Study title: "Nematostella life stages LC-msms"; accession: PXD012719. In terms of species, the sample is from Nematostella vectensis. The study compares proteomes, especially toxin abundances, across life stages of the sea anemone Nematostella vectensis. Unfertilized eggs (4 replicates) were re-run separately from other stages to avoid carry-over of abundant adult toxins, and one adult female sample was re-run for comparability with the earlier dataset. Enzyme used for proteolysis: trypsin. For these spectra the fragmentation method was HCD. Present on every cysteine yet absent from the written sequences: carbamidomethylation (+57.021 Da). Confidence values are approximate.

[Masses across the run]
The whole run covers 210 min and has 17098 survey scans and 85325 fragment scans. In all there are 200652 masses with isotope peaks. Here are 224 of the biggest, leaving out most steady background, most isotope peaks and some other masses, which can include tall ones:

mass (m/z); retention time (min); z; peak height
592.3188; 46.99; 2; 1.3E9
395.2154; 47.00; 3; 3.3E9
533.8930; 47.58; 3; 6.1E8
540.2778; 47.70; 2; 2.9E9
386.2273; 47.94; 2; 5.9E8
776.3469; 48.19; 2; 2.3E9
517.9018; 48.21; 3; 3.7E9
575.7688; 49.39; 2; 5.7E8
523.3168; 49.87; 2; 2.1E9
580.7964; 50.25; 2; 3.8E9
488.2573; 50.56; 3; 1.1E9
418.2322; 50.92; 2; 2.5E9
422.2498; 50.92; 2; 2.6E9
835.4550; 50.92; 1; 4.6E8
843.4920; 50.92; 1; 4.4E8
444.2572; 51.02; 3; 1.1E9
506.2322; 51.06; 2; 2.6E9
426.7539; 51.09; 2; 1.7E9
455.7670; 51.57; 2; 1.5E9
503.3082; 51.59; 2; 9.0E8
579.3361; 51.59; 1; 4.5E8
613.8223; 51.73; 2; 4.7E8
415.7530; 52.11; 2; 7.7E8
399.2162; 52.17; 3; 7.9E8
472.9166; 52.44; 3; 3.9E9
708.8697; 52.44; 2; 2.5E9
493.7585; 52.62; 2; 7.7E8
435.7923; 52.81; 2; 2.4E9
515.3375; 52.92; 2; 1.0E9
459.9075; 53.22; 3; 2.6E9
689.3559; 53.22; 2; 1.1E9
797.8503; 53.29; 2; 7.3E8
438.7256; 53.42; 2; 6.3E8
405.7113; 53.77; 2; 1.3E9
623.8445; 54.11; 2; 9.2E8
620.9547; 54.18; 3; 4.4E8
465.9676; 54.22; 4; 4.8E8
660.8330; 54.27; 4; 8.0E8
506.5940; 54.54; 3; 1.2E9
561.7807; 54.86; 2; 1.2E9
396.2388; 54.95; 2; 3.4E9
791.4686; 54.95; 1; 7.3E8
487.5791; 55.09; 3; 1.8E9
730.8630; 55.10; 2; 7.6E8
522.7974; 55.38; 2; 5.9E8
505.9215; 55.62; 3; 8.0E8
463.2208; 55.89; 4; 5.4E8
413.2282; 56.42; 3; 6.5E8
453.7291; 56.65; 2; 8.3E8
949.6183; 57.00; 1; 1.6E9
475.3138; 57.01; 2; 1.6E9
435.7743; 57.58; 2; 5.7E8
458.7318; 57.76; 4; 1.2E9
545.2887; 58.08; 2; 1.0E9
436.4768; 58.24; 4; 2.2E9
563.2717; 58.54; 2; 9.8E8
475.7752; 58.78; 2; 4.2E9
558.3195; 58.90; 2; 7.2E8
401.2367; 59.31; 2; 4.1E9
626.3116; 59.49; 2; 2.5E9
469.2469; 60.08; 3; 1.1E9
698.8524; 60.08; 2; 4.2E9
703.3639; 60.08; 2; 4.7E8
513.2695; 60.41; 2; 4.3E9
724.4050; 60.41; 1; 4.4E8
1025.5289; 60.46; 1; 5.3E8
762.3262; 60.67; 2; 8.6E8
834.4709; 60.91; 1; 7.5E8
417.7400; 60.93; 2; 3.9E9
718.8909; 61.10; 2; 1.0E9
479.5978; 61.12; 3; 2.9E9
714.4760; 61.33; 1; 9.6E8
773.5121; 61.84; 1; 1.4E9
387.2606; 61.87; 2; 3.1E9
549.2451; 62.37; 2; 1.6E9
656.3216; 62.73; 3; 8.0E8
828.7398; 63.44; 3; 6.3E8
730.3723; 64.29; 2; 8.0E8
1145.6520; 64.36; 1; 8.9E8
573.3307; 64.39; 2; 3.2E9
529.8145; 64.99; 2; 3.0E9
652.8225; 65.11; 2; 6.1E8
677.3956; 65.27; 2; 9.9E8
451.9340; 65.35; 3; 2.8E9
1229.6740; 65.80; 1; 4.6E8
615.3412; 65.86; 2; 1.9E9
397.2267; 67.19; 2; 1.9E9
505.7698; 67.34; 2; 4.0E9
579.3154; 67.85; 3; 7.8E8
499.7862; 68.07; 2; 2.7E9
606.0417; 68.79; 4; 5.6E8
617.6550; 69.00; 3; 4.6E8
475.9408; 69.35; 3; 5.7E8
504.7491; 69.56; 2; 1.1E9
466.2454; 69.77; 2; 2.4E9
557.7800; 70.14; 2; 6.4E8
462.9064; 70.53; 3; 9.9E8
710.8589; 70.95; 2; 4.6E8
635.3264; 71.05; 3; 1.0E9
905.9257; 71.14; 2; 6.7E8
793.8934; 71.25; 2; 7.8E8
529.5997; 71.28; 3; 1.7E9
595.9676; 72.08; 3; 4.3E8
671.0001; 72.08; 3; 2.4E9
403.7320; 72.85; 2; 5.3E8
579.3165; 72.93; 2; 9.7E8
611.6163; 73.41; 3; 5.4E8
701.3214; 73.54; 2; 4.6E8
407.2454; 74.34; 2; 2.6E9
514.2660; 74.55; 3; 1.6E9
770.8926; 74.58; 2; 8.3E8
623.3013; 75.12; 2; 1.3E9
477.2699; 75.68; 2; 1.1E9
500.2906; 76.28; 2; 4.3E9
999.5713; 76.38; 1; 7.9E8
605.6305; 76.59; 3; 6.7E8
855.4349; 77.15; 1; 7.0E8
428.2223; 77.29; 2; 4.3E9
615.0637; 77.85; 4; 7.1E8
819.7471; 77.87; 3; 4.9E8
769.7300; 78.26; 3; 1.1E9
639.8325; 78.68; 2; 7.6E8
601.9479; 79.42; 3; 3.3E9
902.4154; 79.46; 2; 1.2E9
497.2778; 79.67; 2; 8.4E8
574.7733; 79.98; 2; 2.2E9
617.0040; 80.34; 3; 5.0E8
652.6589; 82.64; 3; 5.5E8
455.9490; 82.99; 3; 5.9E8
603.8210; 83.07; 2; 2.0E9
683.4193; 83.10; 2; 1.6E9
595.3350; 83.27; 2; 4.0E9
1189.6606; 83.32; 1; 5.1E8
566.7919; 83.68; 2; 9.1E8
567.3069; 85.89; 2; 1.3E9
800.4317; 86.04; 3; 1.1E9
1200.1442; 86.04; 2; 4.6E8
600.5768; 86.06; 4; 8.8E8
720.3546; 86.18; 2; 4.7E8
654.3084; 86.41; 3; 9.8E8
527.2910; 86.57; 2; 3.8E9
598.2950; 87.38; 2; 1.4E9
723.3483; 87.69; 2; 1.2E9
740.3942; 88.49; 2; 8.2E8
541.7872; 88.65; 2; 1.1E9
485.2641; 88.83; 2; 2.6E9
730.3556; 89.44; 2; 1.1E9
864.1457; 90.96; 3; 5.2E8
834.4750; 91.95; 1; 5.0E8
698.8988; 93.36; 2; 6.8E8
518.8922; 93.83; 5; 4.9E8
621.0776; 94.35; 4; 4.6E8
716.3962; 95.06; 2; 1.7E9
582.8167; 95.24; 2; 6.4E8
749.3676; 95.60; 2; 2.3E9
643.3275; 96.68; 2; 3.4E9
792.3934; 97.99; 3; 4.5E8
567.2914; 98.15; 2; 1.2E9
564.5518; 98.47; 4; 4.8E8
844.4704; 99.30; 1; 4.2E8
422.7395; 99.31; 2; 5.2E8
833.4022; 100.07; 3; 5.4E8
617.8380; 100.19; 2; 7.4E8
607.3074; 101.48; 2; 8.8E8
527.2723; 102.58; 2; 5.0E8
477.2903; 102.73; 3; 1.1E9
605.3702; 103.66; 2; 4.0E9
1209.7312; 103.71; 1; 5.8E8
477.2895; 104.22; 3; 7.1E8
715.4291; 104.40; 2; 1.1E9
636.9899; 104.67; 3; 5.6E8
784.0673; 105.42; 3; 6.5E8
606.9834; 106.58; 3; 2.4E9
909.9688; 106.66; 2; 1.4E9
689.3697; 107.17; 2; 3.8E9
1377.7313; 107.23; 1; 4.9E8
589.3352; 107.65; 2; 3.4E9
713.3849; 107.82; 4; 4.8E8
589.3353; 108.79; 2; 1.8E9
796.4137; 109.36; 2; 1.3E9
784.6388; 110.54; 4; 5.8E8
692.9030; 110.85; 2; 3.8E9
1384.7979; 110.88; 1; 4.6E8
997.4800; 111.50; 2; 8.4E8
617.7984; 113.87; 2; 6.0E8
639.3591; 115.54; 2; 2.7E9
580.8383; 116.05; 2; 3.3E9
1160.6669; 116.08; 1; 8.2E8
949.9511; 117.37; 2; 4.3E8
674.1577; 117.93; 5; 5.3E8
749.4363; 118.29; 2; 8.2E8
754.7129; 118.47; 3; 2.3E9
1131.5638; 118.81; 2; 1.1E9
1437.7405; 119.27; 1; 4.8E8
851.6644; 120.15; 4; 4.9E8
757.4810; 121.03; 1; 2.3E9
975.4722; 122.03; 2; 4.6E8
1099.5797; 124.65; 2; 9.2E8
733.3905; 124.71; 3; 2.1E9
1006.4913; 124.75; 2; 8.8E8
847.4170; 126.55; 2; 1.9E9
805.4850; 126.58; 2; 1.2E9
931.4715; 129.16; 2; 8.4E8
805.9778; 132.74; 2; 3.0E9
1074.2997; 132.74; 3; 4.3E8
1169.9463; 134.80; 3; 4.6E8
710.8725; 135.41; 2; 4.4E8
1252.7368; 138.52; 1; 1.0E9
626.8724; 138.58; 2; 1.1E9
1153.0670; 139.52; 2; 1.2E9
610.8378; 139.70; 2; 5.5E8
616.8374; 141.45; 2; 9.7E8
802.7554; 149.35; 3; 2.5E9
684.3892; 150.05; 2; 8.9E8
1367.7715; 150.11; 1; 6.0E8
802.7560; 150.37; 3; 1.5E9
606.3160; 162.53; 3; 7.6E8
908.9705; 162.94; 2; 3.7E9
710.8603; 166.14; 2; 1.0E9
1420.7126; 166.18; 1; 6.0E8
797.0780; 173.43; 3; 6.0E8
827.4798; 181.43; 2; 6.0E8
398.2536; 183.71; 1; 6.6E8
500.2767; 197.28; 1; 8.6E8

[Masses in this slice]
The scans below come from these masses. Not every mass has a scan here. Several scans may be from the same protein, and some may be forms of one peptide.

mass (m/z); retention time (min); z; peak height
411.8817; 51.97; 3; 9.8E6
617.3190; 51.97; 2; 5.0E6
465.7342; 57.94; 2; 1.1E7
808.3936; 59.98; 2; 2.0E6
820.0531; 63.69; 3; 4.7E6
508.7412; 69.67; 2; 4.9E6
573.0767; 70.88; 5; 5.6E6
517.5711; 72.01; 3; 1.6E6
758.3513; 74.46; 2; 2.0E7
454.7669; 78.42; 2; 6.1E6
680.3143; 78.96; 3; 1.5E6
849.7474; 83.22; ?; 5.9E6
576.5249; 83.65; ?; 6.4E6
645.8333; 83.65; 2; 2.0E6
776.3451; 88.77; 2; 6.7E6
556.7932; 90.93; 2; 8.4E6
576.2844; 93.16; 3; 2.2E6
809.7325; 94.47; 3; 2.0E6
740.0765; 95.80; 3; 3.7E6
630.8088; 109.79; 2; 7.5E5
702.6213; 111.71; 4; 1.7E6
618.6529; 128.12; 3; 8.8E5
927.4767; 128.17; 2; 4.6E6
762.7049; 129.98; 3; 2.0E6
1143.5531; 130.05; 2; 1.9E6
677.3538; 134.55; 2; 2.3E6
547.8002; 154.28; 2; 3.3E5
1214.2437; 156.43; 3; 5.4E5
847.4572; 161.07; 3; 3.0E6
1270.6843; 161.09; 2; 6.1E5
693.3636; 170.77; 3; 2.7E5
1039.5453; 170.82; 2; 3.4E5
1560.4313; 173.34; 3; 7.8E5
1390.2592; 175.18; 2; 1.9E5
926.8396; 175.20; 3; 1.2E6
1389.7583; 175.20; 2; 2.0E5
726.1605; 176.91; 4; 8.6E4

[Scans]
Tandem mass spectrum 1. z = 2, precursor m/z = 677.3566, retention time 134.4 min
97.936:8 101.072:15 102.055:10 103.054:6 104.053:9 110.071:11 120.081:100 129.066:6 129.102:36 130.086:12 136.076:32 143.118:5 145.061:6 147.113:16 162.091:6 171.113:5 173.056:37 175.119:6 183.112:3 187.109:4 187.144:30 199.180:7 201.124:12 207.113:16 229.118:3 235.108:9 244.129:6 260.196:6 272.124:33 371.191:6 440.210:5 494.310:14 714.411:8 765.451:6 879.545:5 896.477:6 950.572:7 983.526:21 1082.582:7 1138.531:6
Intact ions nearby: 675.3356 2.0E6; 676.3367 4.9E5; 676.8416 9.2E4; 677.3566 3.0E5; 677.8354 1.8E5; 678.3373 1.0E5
Suggested sequence: (+43.01)-EVVSMYQTLIK (0.90)
What each peak is: 173.056 = b1 | 129.102 = y1-H2O | 272.124 = b2 | 136.076 = imm(Y) | 983.526 = y8 | 147.113 = y1 | 101.072 = imm(Q) | 130.086 = y1-NH3 | 102.055 = imm(E) | 104.053 = imm(M) | 1082.582 = y9 | 260.196 = y2 | 145.061 = a1 | 765.451 = y6 | 244.129 = a2 | 371.191 = b3 | 440.210 = b4-H2O

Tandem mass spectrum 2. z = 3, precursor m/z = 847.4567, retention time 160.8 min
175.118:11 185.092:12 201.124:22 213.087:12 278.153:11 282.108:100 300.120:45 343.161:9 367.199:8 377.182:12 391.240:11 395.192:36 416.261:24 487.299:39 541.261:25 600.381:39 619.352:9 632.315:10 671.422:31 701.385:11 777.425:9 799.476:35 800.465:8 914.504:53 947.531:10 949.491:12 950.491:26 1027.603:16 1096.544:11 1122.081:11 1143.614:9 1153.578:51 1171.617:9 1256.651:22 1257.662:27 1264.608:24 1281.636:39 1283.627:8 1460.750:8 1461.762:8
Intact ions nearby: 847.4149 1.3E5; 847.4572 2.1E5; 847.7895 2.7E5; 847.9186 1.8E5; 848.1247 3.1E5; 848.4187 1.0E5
Suggested sequence: LSVGLEDTKDLINDLDQALAAAVR (0.90)
What each peak is: 914.504 = y9 | 600.381 = y6 | 487.299 = y5 | 799.476 = y8 | 671.422 = y7 | 1257.662 = y12 iso1 | 416.261 = y4 | 1256.651 = y12 | 201.124 = b2 | 175.118 = y1 | 1171.617 = b11 | 343.161 = internal IND
Another precursor seems to contribute: DPSIQGFCGIVEIMK, charge 2, m/z 847.42; its peaks: 213.087 = b2 | 278.153 = y2 | 300.120 = b3 | 541.261 = b5 | 1096.544 = y9 | 1153.578 = y10 | 1281.636 = y11

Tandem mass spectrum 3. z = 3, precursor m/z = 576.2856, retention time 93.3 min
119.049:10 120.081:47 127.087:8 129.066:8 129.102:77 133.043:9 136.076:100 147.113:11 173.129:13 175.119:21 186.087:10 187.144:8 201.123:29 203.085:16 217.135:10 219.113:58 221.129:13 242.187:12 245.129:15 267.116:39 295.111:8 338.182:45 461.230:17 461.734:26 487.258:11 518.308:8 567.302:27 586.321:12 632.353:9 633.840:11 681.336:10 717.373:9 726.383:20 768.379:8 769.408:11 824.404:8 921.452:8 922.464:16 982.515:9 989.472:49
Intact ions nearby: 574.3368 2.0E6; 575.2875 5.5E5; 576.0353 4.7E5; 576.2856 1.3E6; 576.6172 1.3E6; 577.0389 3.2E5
Suggested sequence: YMAMLKPYYLDYR (0.90)
What each peak is: 136.076 = imm(Y) | 989.472 = y7 | 338.182 = y2 | 267.116 = a2 | 175.119 = y1 | 295.111 = b2

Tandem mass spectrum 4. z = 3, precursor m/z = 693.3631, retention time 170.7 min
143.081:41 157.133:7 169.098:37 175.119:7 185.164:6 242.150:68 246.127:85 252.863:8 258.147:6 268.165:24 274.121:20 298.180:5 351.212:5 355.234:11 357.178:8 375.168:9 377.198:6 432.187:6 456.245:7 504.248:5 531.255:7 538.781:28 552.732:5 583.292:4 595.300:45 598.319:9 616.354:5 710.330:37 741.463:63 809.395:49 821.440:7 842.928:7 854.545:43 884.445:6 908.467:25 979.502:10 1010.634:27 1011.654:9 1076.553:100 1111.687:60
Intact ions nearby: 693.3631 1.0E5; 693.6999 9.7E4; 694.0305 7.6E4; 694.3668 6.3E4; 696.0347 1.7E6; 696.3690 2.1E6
Suggested sequence: (+43.01)-VVLQDFTGVPAVVDFAAMR (0.85)
What each peak is: 1076.553 = y10 | 242.150 = b2 | 809.395 = y7 | 595.300 = y5 | 143.081 = b1 | 710.330 = y6 | 169.098 = internal PA | 538.781 = y10++ | 908.467 = y8 | 268.165 = internal VPA | 274.121 = internal AAM | 355.234 = b3 | 979.502 = y9 | 598.319 = b5 | 357.178 = internal LQD | 175.119 = y1 | 456.245 = internal VLQD | 258.147 = internal TGV | 377.198 = y3 | 504.248 = internal LQDF

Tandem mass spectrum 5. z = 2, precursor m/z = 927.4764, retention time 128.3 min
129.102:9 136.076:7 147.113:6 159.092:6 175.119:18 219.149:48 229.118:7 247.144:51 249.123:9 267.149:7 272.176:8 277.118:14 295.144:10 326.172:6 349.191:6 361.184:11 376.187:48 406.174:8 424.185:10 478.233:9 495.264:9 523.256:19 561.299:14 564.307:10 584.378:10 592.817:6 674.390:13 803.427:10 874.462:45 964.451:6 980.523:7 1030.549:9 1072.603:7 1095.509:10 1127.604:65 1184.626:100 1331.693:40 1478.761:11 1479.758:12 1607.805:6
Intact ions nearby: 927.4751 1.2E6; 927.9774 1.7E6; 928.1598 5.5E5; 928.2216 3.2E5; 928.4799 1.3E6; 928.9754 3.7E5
Suggested sequence: FVEFFGPGVAELSIADR (0.99)
What each peak is: 1184.626 = y12 | 1127.604 = y11 | 247.144 = b2 | 376.187 = b3 | 219.149 = a2 | 874.462 = y8 | 1331.693 = y13 | 523.256 = b4 | 175.119 = y1 | 277.118 = internal EF | 561.299 = y5 | 1479.758 = y14 iso1 | 1478.761 = y14 | 361.184 = y3 | 803.427 = y7 | 564.307 = y11++ | 295.144 = internal FF | 424.185 = internal EFF | 249.123 = internal EF-CO | 1030.549 = y10 | 406.174 = internal EFF-H2O | 229.118 = internal VE | 267.149 = internal FF-CO | 592.817 = y12++ | 1607.805 = y15

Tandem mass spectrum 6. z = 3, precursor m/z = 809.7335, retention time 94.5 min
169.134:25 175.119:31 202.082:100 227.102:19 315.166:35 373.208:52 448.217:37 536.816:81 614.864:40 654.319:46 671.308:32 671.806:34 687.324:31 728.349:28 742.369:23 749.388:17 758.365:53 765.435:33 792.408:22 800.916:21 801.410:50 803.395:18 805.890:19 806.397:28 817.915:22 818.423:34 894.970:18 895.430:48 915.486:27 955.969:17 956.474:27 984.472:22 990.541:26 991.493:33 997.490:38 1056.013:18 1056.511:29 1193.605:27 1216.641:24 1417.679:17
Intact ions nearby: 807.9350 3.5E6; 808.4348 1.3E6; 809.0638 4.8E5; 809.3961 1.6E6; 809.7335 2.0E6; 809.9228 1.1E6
Suggested sequence: SNLEAFEHFGTLAIHAGQEPEK with an M+2 precursor (0.99)
What each peak is: 202.082 = b2 | 758.365 = y7 | 373.208 = y3 | 895.430 = y8 | 448.217 = y8++ | 315.166 = b3 | 818.423 = y15++ iso1 | 991.493 = y18++ | 687.324 = y6 | 1056.511 = y19++ iso1 | 956.474 = y17++ iso1 | 817.915 = y15++ | 1056.013 = y19++ | 803.395 = prec-NH3+++ | 955.969 = y17++ | 1417.679 = b13 | 749.388 = y14++

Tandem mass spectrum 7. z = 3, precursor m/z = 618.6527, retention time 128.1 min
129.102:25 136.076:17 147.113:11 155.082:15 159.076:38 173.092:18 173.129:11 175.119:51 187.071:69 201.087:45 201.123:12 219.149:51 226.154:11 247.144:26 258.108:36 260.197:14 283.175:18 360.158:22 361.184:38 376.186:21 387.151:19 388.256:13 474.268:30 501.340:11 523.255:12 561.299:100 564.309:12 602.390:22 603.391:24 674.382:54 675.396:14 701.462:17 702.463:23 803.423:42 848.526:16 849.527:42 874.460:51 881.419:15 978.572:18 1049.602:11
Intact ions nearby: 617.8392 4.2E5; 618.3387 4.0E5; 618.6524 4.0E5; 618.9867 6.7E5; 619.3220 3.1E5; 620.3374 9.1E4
Same neutral mass as scan 5, in a different charge state and at about the same time. Recurring here: that scan's b3, b4, y1, y3, y5, y7, y8 and y11++.
Suggested sequence: FVEFFGPGVAELSIADR (0.99)
What each peak is: 561.299 = y5 | 674.382 = y6 | 219.149 = a2 | 175.119 = y1 | 874.460 = y8 | 201.087 = internal AE | 803.423 = y7 | 361.184 = y3 | 474.268 = y4 | 247.144 = b2 | 376.186 = b3 | 173.092 = internal AE-CO | 155.082 = internal GP | 881.419 = b8 | 201.123 = internal LS | 523.255 = b4 | 564.309 = y11++ | 173.129 = internal LS-CO
Another precursor seems to contribute: DAAEFVTIQLK, charge 2, m/z 617.84; its peaks: 147.113 = y1 | 187.071 = b2 | 258.108 = b3 | 260.197 = y2 | 387.151 = b4 | 388.256 = y3 | 501.340 = y4 | 602.390 = y5 | 848.526 = y7

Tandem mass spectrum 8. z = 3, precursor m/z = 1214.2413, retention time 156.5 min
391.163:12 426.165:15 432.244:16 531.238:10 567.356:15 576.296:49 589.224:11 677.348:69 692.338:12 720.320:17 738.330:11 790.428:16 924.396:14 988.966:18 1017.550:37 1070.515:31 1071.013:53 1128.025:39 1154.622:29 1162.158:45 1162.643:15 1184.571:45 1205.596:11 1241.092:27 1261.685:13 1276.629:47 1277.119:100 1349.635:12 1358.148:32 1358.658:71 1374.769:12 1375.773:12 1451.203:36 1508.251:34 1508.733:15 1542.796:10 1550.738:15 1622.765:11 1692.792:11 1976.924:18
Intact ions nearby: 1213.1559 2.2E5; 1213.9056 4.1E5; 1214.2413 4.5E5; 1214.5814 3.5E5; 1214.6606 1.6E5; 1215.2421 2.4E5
Suggested sequence: GYSTSELWYAILDYGTNYCNLHNLITGSGLDK with an M+2 precursor (0.90)
What each peak is: 1358.658 = y24++ iso1 | 677.348 = y7 | 1071.013 = y19++ iso1 | 576.296 = y6 | 1276.629 = y23++ | 1184.571 = y21++ | 1128.025 = y20++ | 1017.550 = y10 | 1451.203 = y25++ | 1358.148 = y24++ | 1070.515 = y19++ | 1154.622 = y11 | 1241.092 = y22++ | 1976.924 = y18 | 988.966 = y18++ | 720.320 = b7-H2O | 432.244 = y4 | 790.428 = y8 | 924.396 = b8 | 391.163 = b4-H2O | 1349.635 = y24-NH3++ | 738.330 = b7

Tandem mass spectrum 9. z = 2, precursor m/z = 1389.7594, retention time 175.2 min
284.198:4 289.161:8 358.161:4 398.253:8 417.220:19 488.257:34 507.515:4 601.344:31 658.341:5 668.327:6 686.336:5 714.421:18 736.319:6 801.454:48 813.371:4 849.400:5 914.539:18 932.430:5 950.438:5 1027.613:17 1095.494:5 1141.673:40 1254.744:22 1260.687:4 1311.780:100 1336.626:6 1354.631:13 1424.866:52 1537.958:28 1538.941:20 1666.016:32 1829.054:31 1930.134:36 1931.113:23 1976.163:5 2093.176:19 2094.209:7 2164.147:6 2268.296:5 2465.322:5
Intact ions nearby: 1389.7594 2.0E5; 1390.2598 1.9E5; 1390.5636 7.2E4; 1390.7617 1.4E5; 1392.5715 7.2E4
Suggested sequence: GILEDSAYTYQLLGLNLLSLLAQNR (0.99)
What each peak is: 1311.780 = y12 | 1424.866 = y13 | 801.454 = y7 | 1141.673 = y10 | 1930.134 = y17 | 488.257 = y4 | 1666.016 = y15 | 1829.054 = y16 | 601.344 = y5 | 1537.958 = y14 | 1254.744 = y11 | 2093.176 = y18 | 417.220 = y3 | 714.421 = y6 | 914.539 = y8 | 1027.613 = y9 | 1354.631 = b12 | 289.161 = y2 | 668.327 = b7-H2O | 1336.626 = b12-H2O | 849.400 = b8 | 950.438 = b9 | 686.336 = b7 | 932.430 = b9-H2O | 1095.494 = b10-H2O | 658.341 = a7 | 284.198 = b3 | 358.161 = internal LED

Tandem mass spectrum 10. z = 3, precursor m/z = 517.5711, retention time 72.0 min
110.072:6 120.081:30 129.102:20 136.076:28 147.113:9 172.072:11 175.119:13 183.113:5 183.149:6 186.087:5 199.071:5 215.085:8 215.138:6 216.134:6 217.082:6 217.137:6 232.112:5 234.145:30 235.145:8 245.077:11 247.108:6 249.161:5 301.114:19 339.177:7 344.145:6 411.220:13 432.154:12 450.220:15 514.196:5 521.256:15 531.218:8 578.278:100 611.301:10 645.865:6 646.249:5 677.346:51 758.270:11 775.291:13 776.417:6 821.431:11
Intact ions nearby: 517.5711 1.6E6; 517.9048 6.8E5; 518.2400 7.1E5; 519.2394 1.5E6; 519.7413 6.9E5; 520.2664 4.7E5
Suggested sequence: NGEMVDEVVGASESK (0.99)
What each peak is: 578.278 = y6 | 677.346 = y7 | 234.145 = y2 | 129.102 = y1-H2O | 301.114 = b3 | 450.220 = y4 | 521.256 = y5 | 775.291 = b7 | 432.154 = b4 | 758.270 = b7-NH3 | 245.077 = internal DE | 172.072 = b2 | 147.113 = y1 | 531.218 = b5 | 339.177 = y7++ | 344.145 = internal VDE | 216.134 = y2-H2O | 217.082 = internal SE | 776.417 = y8 | 646.249 = b6 | 514.196 = b5-NH3 | 199.071 = internal SE-H2O

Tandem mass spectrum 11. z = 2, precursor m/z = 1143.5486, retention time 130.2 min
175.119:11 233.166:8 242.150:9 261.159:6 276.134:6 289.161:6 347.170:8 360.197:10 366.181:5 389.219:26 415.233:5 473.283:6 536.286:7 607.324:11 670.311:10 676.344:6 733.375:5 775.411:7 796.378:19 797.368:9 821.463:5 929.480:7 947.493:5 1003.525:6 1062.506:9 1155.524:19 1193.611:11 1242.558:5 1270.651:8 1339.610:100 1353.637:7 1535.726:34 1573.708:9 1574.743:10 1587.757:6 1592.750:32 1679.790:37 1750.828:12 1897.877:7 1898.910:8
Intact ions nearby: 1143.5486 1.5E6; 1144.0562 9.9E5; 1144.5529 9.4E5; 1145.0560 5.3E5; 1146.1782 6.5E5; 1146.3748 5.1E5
Suggested sequence: FLQFASGPVPSPFDCYLANR (0.90)
What each peak is: 1339.610 = y11 | 1679.790 = y15 | 1535.726 = y13 | 1592.750 = y14 | 389.219 = b3 | 796.378 = y6 | 1155.524 = y9 | 1750.828 = y16 | 175.119 = y1 | 607.324 = b5 | 360.197 = y3 | 1574.743 = y14-H2O | 670.311 = y11++ | 242.150 = internal LQ | 233.166 = a2 | 347.170 = internal QFA | 1897.877 = y17 | 536.286 = b4 | 929.480 = b9-H2O | 261.159 = b2 | 276.134 = internal QF | 473.283 = y4 | 289.161 = y2 | 676.344 = b6-H2O | 947.493 = b9 | 1242.558 = y10

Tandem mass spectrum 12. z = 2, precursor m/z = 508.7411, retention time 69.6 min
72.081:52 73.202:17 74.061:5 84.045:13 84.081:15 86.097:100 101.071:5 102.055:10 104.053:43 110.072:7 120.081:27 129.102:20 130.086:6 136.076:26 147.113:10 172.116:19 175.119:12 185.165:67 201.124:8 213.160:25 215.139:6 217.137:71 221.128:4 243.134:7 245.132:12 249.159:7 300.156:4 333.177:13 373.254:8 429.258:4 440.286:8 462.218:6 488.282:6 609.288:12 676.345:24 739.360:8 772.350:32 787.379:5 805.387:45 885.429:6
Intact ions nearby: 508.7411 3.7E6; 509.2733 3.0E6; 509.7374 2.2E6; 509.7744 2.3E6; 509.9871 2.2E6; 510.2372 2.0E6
Suggested sequence: MLYFEGEK (0.99)
What each peak is: 86.097 = imm(L/I) | 217.137 = a2 | 104.053 = imm(M) | 772.350 = y6 | 120.081 = imm(F) | 136.076 = imm(Y) | 129.102 = y1-H2O | 84.081 = imm(K-NH3) | 84.045 = imm(E-H2O) | 333.177 = y3 | 245.132 = b2 | 609.288 = y5 | 102.055 = imm(E) | 147.113 = y1 | 462.218 = y4 | 885.429 = y7 | 130.086 = y1-NH3
Another precursor seems to contribute: VLEGMDVVR, charge 2, m/z 509.27; its peaks: 175.119 = y1 | 213.160 = b2 | 373.254 = y3 | 488.282 = y4 | 676.345 = y6 | 805.387 = y7

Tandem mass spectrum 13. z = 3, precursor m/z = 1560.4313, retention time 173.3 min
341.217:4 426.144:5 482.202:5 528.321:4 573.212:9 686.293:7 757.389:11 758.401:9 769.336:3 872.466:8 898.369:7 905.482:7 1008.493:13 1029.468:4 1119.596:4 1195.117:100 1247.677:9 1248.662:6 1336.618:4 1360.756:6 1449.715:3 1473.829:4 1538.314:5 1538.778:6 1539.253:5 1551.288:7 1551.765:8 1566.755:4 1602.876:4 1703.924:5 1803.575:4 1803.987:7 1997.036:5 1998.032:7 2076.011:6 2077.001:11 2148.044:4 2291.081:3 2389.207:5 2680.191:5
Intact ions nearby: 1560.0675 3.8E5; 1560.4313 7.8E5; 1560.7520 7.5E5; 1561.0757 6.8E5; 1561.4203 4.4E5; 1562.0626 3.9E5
Suggested sequence: no peptide assigned

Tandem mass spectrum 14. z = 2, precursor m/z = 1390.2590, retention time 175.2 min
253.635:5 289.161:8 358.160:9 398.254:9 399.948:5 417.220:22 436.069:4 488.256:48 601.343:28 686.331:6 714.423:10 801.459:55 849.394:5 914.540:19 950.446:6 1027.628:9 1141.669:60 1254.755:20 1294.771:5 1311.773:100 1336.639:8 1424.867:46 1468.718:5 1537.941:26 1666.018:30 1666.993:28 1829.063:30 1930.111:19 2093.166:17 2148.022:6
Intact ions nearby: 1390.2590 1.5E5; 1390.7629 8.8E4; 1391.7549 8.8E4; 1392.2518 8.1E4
Suggested sequence: GILEDSAYTYQLLGLNLLSLLAQNR with an M+1 precursor (0.99)
What each peak is: 1311.773 = y12 | 1141.669 = y10 | 801.459 = y7 | 488.256 = y4 | 1424.867 = y13 | 1666.018 = y15 | 1829.063 = y16 | 601.343 = y5 | 1537.941 = y14 | 417.220 = y3 | 1254.755 = y11 | 914.540 = y8 | 1930.111 = y17 | 2093.166 = y18 | 714.423 = y6 | 358.160 = internal LED | 1027.628 = y9 | 1336.639 = b12-H2O | 289.161 = y2 | 686.331 = b7 | 950.446 = b9 | 849.394 = b8

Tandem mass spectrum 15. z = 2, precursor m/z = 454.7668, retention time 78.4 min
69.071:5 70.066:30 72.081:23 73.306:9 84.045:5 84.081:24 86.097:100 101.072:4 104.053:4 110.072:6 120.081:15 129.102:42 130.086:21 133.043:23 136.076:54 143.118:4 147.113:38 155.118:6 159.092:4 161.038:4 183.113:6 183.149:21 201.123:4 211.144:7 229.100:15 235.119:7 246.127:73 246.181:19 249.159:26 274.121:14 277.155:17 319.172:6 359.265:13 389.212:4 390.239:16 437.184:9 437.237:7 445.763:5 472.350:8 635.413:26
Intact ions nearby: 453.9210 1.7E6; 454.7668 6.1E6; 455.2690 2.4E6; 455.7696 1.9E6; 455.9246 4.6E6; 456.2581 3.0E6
Suggested sequence: CLYILVK (0.99)
What each peak is: 86.097 = imm(L/I) | 246.127 = a2 | 136.076 = imm(Y) | 129.102 = y1-H2O | 147.113 = y1 | 249.159 = internal LY-CO | 635.413 = y5 | 84.081 = imm(K-NH3) | 133.043 = a1 | 72.081 = imm(V) | 130.086 = y1-NH3 | 246.181 = y2 | 277.155 = internal LY | 390.239 = internal LYI | 274.121 = b2 | 359.265 = y3 | 437.184 = b3 | 472.350 = y4 | 445.763 = prec-H2O++

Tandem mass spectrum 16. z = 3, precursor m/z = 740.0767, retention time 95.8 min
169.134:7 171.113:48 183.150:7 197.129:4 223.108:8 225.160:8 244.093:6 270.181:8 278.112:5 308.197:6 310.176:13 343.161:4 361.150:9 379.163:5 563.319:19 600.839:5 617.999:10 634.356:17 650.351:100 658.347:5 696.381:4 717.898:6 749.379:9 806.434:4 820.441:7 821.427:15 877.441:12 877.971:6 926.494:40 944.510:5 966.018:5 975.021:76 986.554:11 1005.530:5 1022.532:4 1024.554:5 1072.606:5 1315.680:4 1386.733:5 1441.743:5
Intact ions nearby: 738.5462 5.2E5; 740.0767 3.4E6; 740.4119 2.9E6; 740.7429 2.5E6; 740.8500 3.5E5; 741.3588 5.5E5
Suggested sequence: AVVPPISLSTTFKQDAPGVYK (0.99)
What each peak is: 650.351 = y18+++ | 975.021 = y18++ | 171.113 = b2 | 926.494 = y17++ | 563.319 = y5 | 634.356 = y6 | 821.427 = y15++ | 310.176 = y2 | 877.441 = y8 | 749.379 = y7 | 270.181 = b3 | 169.134 = internal VP-CO | 308.197 = internal PPI | 877.971 = y16++ | 244.093 = internal QD | 1024.554 = y19++ | 1005.530 = y9 | 966.018 = y18-H2O++ | 1441.743 = y13 | 197.129 = internal VP

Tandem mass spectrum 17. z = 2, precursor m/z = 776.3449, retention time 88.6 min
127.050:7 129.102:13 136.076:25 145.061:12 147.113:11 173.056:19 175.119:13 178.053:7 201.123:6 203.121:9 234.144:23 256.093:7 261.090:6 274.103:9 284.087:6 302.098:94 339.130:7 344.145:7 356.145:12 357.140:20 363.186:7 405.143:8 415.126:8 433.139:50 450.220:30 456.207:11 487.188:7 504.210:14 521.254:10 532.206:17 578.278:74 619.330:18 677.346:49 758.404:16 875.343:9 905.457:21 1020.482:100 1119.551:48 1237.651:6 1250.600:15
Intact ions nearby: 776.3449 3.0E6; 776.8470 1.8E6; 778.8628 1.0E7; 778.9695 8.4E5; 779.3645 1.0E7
Against scan 10, the neutral mass is about 0.98 Da heavier. Recurring here: that scan's y1, y2, y4, y5, y6 and y7. Shifted by that mass: scan 10's b2 to 173.056, b3 to 302.098, b4 to 433.139, b5 to 532.206.
Suggested sequence: N(+0.98)GEMVDEVVGASESK (0.98)
What each peak is: 1020.482 = y10 | 302.098 = b3 | 578.278 = y6 | 433.139 = b4 | 677.346 = y7 | 1119.551 = y11 | 450.220 = y4 | 234.144 = y2 | 905.457 = y9 | 173.056 = b2 | 532.206 = b5 | 758.404 = y8-H2O | 1250.600 = y12 | 504.210 = a5 | 129.102 = y1-H2O | 145.061 = a2 | 147.113 = y1 | 521.254 = y5 | 274.103 = a3 | 875.343 = b8 | 415.126 = b4-H2O | 405.143 = a4 | 344.145 = internal VDE | 363.186 = y3 | 261.090 = internal EM | 284.087 = b3-H2O

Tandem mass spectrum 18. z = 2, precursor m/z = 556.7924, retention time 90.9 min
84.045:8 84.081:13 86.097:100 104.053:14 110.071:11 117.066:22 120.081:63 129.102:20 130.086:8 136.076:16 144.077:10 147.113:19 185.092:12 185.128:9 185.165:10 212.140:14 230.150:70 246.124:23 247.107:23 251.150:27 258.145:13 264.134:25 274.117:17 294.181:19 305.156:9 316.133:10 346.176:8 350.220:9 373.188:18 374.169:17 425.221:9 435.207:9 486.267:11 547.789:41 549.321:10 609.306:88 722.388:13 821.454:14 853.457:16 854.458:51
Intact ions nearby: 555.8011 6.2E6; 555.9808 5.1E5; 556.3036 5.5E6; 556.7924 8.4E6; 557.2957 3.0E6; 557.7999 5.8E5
Suggested sequence: QYVIPSMFK (0.99)
What each peak is: 86.097 = imm(L/I) | 609.306 = y5 | 120.081 = imm(F) | 547.789 = prec-H2O++ | 264.134 = a2 | 129.102 = y1-H2O | 294.181 = y2 | 147.113 = y1 | 373.188 = b3-H2O | 374.169 = b3-NH3 | 274.117 = b2-H2O | 136.076 = imm(Y) | 104.053 = imm(M) | 821.454 = y7 | 722.388 = y6 | 84.081 = imm(K-NH3) | 185.092 = internal PS | 486.267 = b4-H2O | 316.133 = internal PSM | 305.156 = y5++ | 425.221 = y3 | 84.045 = imm(Q-NH3) | 130.086 = y1-NH3

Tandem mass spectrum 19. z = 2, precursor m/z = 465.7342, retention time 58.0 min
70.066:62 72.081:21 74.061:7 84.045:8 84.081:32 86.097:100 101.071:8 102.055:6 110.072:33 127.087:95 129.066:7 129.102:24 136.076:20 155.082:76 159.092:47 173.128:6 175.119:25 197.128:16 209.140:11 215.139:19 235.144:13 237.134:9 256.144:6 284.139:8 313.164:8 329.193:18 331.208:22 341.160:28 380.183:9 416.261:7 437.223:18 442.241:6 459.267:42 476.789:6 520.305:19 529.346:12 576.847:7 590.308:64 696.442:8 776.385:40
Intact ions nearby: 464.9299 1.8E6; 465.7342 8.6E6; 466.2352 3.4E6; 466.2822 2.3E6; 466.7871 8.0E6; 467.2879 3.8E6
Suggested sequence: GPWMQGVR (0.99)
What each peak is: 127.087 = a2 | 155.082 = b2 | 590.308 = y5 | 70.066 = imm(P) | 159.092 = imm(W) | 459.267 = y4 | 776.385 = y6 | 341.160 = b3 | 175.119 = y1 | 331.208 = y3 | 72.081 = imm(V) | 437.223 = y7++ | 380.183 = y6-NH3++ | 101.071 = imm(Q) | 84.045 = imm(Q-NH3) | 313.164 = a3 | 284.139 = internal PW | 256.144 = internal PW-CO | 442.241 = y4-NH3

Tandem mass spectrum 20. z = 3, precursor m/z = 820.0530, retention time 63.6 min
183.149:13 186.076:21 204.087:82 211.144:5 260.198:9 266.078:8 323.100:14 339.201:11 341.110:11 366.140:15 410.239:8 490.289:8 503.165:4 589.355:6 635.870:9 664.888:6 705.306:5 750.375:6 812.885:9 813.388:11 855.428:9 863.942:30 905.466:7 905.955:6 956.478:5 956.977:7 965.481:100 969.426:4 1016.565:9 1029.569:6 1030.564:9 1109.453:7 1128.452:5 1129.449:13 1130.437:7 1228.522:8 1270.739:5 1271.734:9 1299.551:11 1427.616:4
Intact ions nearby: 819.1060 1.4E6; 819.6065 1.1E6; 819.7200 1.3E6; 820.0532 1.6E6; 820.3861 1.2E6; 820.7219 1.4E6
Suggested sequence: LN(+730.26)CSHVNEAIVTEIK with an M+1 precursor (0.90)
What each peak is: 965.481 = Y1++ | 204.087 = ox HexNAc | 863.942 = Y0++ | 186.076 = ox HexNAc-H2O | 366.140 = ox HexHexNAc | 1016.565 = y9 | 260.198 = y2 | 490.289 = y4 | 750.375 = y13++ | 589.355 = y5

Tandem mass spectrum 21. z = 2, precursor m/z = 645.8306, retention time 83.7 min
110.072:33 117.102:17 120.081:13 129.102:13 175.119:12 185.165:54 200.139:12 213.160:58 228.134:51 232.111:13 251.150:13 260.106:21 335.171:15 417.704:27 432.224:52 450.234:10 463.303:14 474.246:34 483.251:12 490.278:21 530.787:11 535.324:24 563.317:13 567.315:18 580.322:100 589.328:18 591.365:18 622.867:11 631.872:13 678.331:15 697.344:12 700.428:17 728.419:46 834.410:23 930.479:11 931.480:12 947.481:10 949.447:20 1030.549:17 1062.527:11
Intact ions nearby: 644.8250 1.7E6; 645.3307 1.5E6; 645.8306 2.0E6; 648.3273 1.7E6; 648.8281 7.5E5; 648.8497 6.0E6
Suggested sequence: none found

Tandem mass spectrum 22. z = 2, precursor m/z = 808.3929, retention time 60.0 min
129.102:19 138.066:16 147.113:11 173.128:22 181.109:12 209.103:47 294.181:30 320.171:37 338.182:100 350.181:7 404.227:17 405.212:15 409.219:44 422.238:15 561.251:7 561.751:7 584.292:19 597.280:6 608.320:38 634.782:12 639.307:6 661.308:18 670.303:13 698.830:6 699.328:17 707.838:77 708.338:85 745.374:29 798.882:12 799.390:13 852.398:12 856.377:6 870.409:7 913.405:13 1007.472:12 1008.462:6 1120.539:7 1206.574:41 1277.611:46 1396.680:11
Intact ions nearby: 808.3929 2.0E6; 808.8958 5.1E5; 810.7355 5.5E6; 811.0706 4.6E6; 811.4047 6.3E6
Suggested sequence: SLHASCTIHWQFK with an M+1 precursor (0.99)
What each peak is: 338.182 = b3 | 708.338 = y11++ iso1 | 707.838 = y11++ | 209.103 = internal HA | 1277.611 = y10 | 409.219 = b4 | 1206.574 = y9 | 608.320 = y4 | 320.171 = b3-H2O | 294.181 = y2 | 745.374 = y5 | 173.128 = a2 | 129.102 = y1-H2O | 661.308 = b11++ | 699.328 = y11-NH3++ | 404.227 = y3-H2O | 422.238 = y3 | 405.212 = y3-NH3 | 799.390 = prec-NH3++ | 1007.472 = b9 | 852.398 = b8-H2O | 181.109 = internal HA-CO | 147.113 = y1 | 870.409 = b8 | 597.280 = b10++ | 698.830 = y11-H2O++ | 639.307 = y10++

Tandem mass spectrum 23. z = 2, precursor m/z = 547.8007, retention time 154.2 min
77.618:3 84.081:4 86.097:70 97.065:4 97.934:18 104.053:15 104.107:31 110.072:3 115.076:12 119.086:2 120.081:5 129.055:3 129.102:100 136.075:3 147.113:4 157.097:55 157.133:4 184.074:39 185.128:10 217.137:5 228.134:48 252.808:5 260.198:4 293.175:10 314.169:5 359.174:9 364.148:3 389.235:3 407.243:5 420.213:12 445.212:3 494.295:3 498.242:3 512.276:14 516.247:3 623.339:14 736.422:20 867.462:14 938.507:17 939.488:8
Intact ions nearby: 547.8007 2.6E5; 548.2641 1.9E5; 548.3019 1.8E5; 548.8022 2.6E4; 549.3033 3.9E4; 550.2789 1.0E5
Suggested sequence: (+43.01)-IAMIEAYLK (0.85)
What each peak is: 129.102 = a1 | 86.097 = imm(L/I) | 157.097 = b1 | 228.134 = b2 | 736.422 = y6 | 938.507 = y8 | 104.053 = imm(M) | 623.339 = y5 | 867.462 = y7 | 359.174 = b3 | 314.169 = internal IEA | 84.081 = imm(K-NH3) | 147.113 = y1 | 260.198 = y2 | 494.295 = y4 | 445.212 = internal AMIE | 364.148 = internal EAY | 136.075 = imm(Y)

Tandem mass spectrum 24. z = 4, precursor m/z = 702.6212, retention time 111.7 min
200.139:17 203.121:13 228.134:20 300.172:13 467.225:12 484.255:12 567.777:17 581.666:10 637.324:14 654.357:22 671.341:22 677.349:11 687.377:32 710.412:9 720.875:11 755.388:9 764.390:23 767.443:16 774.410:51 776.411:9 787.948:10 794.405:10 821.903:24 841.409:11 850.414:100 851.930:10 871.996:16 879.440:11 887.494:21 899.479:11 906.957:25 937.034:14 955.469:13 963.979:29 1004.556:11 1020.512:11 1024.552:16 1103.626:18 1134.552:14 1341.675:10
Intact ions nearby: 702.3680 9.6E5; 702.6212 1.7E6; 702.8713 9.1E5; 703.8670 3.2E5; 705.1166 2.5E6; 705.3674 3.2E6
Suggested sequence: GIQNAAVLLNLGDSVTTDHISPAGSISR with an M+1 precursor (0.98)
What each peak is: 850.414 = y17++ | 774.410 = y8 | 687.377 = y7 | 963.979 = y19++ | 906.957 = y18++ | 821.903 = y16++ | 764.390 = y15++ | 654.357 = b7 | 671.341 = y13++ | 887.494 = y9 | 228.134 = internal LN | 200.139 = internal LN-CO | 767.443 = b8 | 1024.552 = y10 | 637.324 = b7-NH3 | 955.469 = y19-NH3++ | 484.255 = b5 | 467.225 = b5-NH3 | 841.409 = y17-H2O++ | 1020.512 = y20++ | 720.875 = y14++ | 1341.675 = y13 | 755.388 = y15-H2O++

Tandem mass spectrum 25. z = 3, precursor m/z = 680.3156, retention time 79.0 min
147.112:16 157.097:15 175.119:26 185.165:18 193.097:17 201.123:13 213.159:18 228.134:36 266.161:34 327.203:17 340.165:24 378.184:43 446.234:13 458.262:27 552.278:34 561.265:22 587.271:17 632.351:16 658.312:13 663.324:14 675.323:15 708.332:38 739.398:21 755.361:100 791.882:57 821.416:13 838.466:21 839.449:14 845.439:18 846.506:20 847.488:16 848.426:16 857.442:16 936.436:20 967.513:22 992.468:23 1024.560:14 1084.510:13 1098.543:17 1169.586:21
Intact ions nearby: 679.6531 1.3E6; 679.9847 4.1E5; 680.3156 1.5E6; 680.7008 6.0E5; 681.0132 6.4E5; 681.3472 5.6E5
Suggested sequence: TKHFPSGDTMDIFDAAER with an M+1 precursor (0.90)
What each peak is: 708.332 = y6 | 175.119 = y1 | 561.265 = y5 | 936.436 = y8 | 821.416 = y7 | 446.234 = y4

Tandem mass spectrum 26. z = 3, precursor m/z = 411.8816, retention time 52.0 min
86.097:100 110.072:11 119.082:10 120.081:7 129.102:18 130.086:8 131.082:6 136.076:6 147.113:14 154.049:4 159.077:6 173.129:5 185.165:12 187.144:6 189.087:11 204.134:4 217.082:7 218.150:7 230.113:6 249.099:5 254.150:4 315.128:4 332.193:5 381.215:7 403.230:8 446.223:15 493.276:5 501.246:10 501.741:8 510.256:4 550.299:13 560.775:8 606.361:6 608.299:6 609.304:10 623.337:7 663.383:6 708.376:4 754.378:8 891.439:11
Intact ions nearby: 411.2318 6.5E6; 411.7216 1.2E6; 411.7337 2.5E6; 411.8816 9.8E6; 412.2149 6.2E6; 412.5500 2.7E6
Suggested sequence: ITQHMLEYAK (0.99)
What each peak is: 86.097 = imm(L/I) | 129.102 = y1-H2O | 446.223 = y7++ | 147.113 = y1 | 891.439 = y7 | 110.072 = imm(H) | 501.246 = y8-H2O++ | 560.775 = y9++ | 754.378 = y6 | 130.086 = y1-NH3 | 501.741 = y8-NH3++ | 381.215 = y3 | 218.150 = y2 | 623.337 = y5 | 136.076 = imm(Y) | 187.144 = a2 | 230.113 = internal TQ | 510.256 = y4

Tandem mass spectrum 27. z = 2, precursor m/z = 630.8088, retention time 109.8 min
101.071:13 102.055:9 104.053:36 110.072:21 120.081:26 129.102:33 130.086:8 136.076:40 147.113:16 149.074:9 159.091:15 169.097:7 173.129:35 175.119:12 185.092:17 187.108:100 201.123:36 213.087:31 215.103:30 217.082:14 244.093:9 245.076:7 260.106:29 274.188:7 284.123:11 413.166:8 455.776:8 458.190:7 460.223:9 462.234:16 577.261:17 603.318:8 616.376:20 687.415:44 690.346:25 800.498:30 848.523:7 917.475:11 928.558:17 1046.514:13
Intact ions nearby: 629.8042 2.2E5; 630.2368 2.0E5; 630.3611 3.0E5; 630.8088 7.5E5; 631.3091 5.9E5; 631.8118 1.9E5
Suggested sequence: DVENILDWEK (0.99)
What each peak is: 187.108 = a2 | 129.102 = y1-H2O | 215.103 = b2 | 690.346 = y5 | 577.261 = y4 | 147.113 = y1 | 462.234 = y3 | 159.091 = imm(W) | 1046.514 = y8 | 917.475 = y7 | 102.055 = imm(E) | 130.086 = y1-NH3 | 458.190 = b4

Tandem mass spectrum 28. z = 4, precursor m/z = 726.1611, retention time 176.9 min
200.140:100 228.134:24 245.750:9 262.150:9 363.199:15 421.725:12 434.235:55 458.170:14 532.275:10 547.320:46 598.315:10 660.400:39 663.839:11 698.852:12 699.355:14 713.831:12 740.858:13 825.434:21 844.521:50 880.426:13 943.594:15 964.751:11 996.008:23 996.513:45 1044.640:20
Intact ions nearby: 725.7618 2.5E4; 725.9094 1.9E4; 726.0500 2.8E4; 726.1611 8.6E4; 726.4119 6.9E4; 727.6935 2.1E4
Suggested sequence: not identified

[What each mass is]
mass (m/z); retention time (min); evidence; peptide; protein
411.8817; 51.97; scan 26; ITQHMLEYAK; 26S proteasome non-ATPase regulatory subunit 8 (A7SIL7)
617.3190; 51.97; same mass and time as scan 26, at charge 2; ITQHMLEYAK; 26S proteasome non-ATPase regulatory subunit 8 (A7SIL7)
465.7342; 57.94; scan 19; GPWMQGVR; Cytoplasmic aconitate hydratase (A7RU37)
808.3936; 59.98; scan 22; SLHASCTIHWQFK with an M+1 precursor; Uncharacterized protein (A7RG96)
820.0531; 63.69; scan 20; LN(+730.26)CSHVNEAIVTEIK with an M+1 precursor; Uncharacterized protein (A7RG96)
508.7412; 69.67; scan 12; MLYFEGEK; 26S proteasome non-ATPase regulatory subunit 8 (A7SIL7)
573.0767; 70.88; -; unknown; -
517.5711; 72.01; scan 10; NGEMVDEVVGASESK; Thioredoxin (A7RQN2)
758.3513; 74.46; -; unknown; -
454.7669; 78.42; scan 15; CLYILVK; Uncharacterized protein (A7RG96)
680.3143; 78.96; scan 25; TKHFPSGDTMDIFDAAER with an M+1 precursor; Cytoplasmic aconitate hydratase (A7RU37)
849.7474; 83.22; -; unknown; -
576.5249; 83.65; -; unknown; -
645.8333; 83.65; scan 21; unknown; -
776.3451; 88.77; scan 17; N(+0.98)GEMVDEVVGASESK; Thioredoxin (A7RQN2)
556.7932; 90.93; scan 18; QYVIPSMFK; Cytoplasmic aconitate hydratase (A7RU37)
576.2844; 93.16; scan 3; YMAMLKPYYLDYR; 26S proteasome non-ATPase regulatory subunit 8 (A7SIL7)
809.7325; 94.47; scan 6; SNLEAFEHFGTLAIHAGQEPEK with an M+2 precursor; cystathionine gamma-lyase (A7S143)
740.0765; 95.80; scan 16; AVVPPISLSTTFKQDAPGVYK; cystathionine gamma-lyase (A7S143)
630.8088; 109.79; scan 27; DVENILDWEK; Cytoplasmic aconitate hydratase (A7RU37)
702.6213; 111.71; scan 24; GIQNAAVLLNLGDSVTTDHISPAGSISR with an M+1 precursor; Cytoplasmic aconitate hydratase (A7RU37)
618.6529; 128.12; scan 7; FVEFFGPGVAELSIADR; Cytoplasmic aconitate hydratase (A7RU37)
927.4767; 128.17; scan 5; FVEFFGPGVAELSIADR; Cytoplasmic aconitate hydratase (A7RU37)
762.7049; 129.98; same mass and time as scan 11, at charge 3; FLQFASGPVPSPFDCYLANR; cystathionine gamma-lyase (A7S143)
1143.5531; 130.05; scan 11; FLQFASGPVPSPFDCYLANR; cystathionine gamma-lyase (A7S143)
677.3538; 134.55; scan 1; (+43.01)-EVVSMYQTLIK; 26S proteasome non-ATPase regulatory subunit 8 (A7SIL7)
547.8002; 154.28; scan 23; (+43.01)-IAMIEAYLK; Cytoplasmic aconitate hydratase (A7RU37)
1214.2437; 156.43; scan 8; GYSTSELWYAILDYGTNYCNLHNLITGSGLDK with an M+2 precursor; Uncharacterized protein (A7RG96)
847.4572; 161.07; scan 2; LSVGLEDTKDLINDLDQALAAAVR; cystathionine gamma-lyase (A7S143)
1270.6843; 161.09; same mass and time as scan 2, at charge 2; LSVGLEDTKDLINDLDQALAAAVR; cystathionine gamma-lyase (A7S143)
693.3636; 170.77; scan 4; (+43.01)-VVLQDFTGVPAVVDFAAMR; Cytoplasmic aconitate hydratase (A7RU37)
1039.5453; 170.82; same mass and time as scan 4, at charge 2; (+43.01)-VVLQDFTGVPAVVDFAAMR; Cytoplasmic aconitate hydratase (A7RU37)
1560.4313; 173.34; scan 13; unknown; -
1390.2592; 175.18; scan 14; GILEDSAYTYQLLGLNLLSLLAQNR with an M+1 precursor; 26S proteasome non-ATPase regulatory subunit 8 (A7SIL7)
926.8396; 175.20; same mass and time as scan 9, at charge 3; GILEDSAYTYQLLGLNLLSLLAQNR; 26S proteasome non-ATPase regulatory subunit 8 (A7SIL7)
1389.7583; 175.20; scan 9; GILEDSAYTYQLLGLNLLSLLAQNR; 26S proteasome non-ATPase regulatory subunit 8 (A7SIL7)
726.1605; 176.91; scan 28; unknown; -

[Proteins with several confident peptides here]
- Scans 1, 3, 9, 12, 14 and 26: 5 peptides of 26S proteasome non-ATPase regulatory subunit 8 (NEMVEDRAFT_v1g190193, A7SIL7). These scans cover residues 8-18, 85-122, 208-215 and 252-261 of its 267 residues.
- Scans 2, 6, 11 and 16: 4 peptides of cystathionine gamma-lyase (NEMVEDRAFT_v1g184363, A7S143). These scans cover residues 7-28, 33-53, 236-255 and 374-397 of its 400 residues.
- Scans 4, 5, 7, 18, 19, 23, 24, 25 and 27: 8 peptides of Cytoplasmic aconitate hydratase (NEMVEDRAFT_v1g93721, A7RU37). These scans cover residues 32-41, 56-74, 250-266, 303-311, 575-583, 634-661, 714-731 and 759-766 of its 862 residues.
- Scans 8, 15, 20 and 22: 4 peptides of Uncharacterized protein (NEMVEDRAFT_v1g238047, A7RG96). These scans cover residues 89-116, 131-137 and 174-205 of its 229 residues.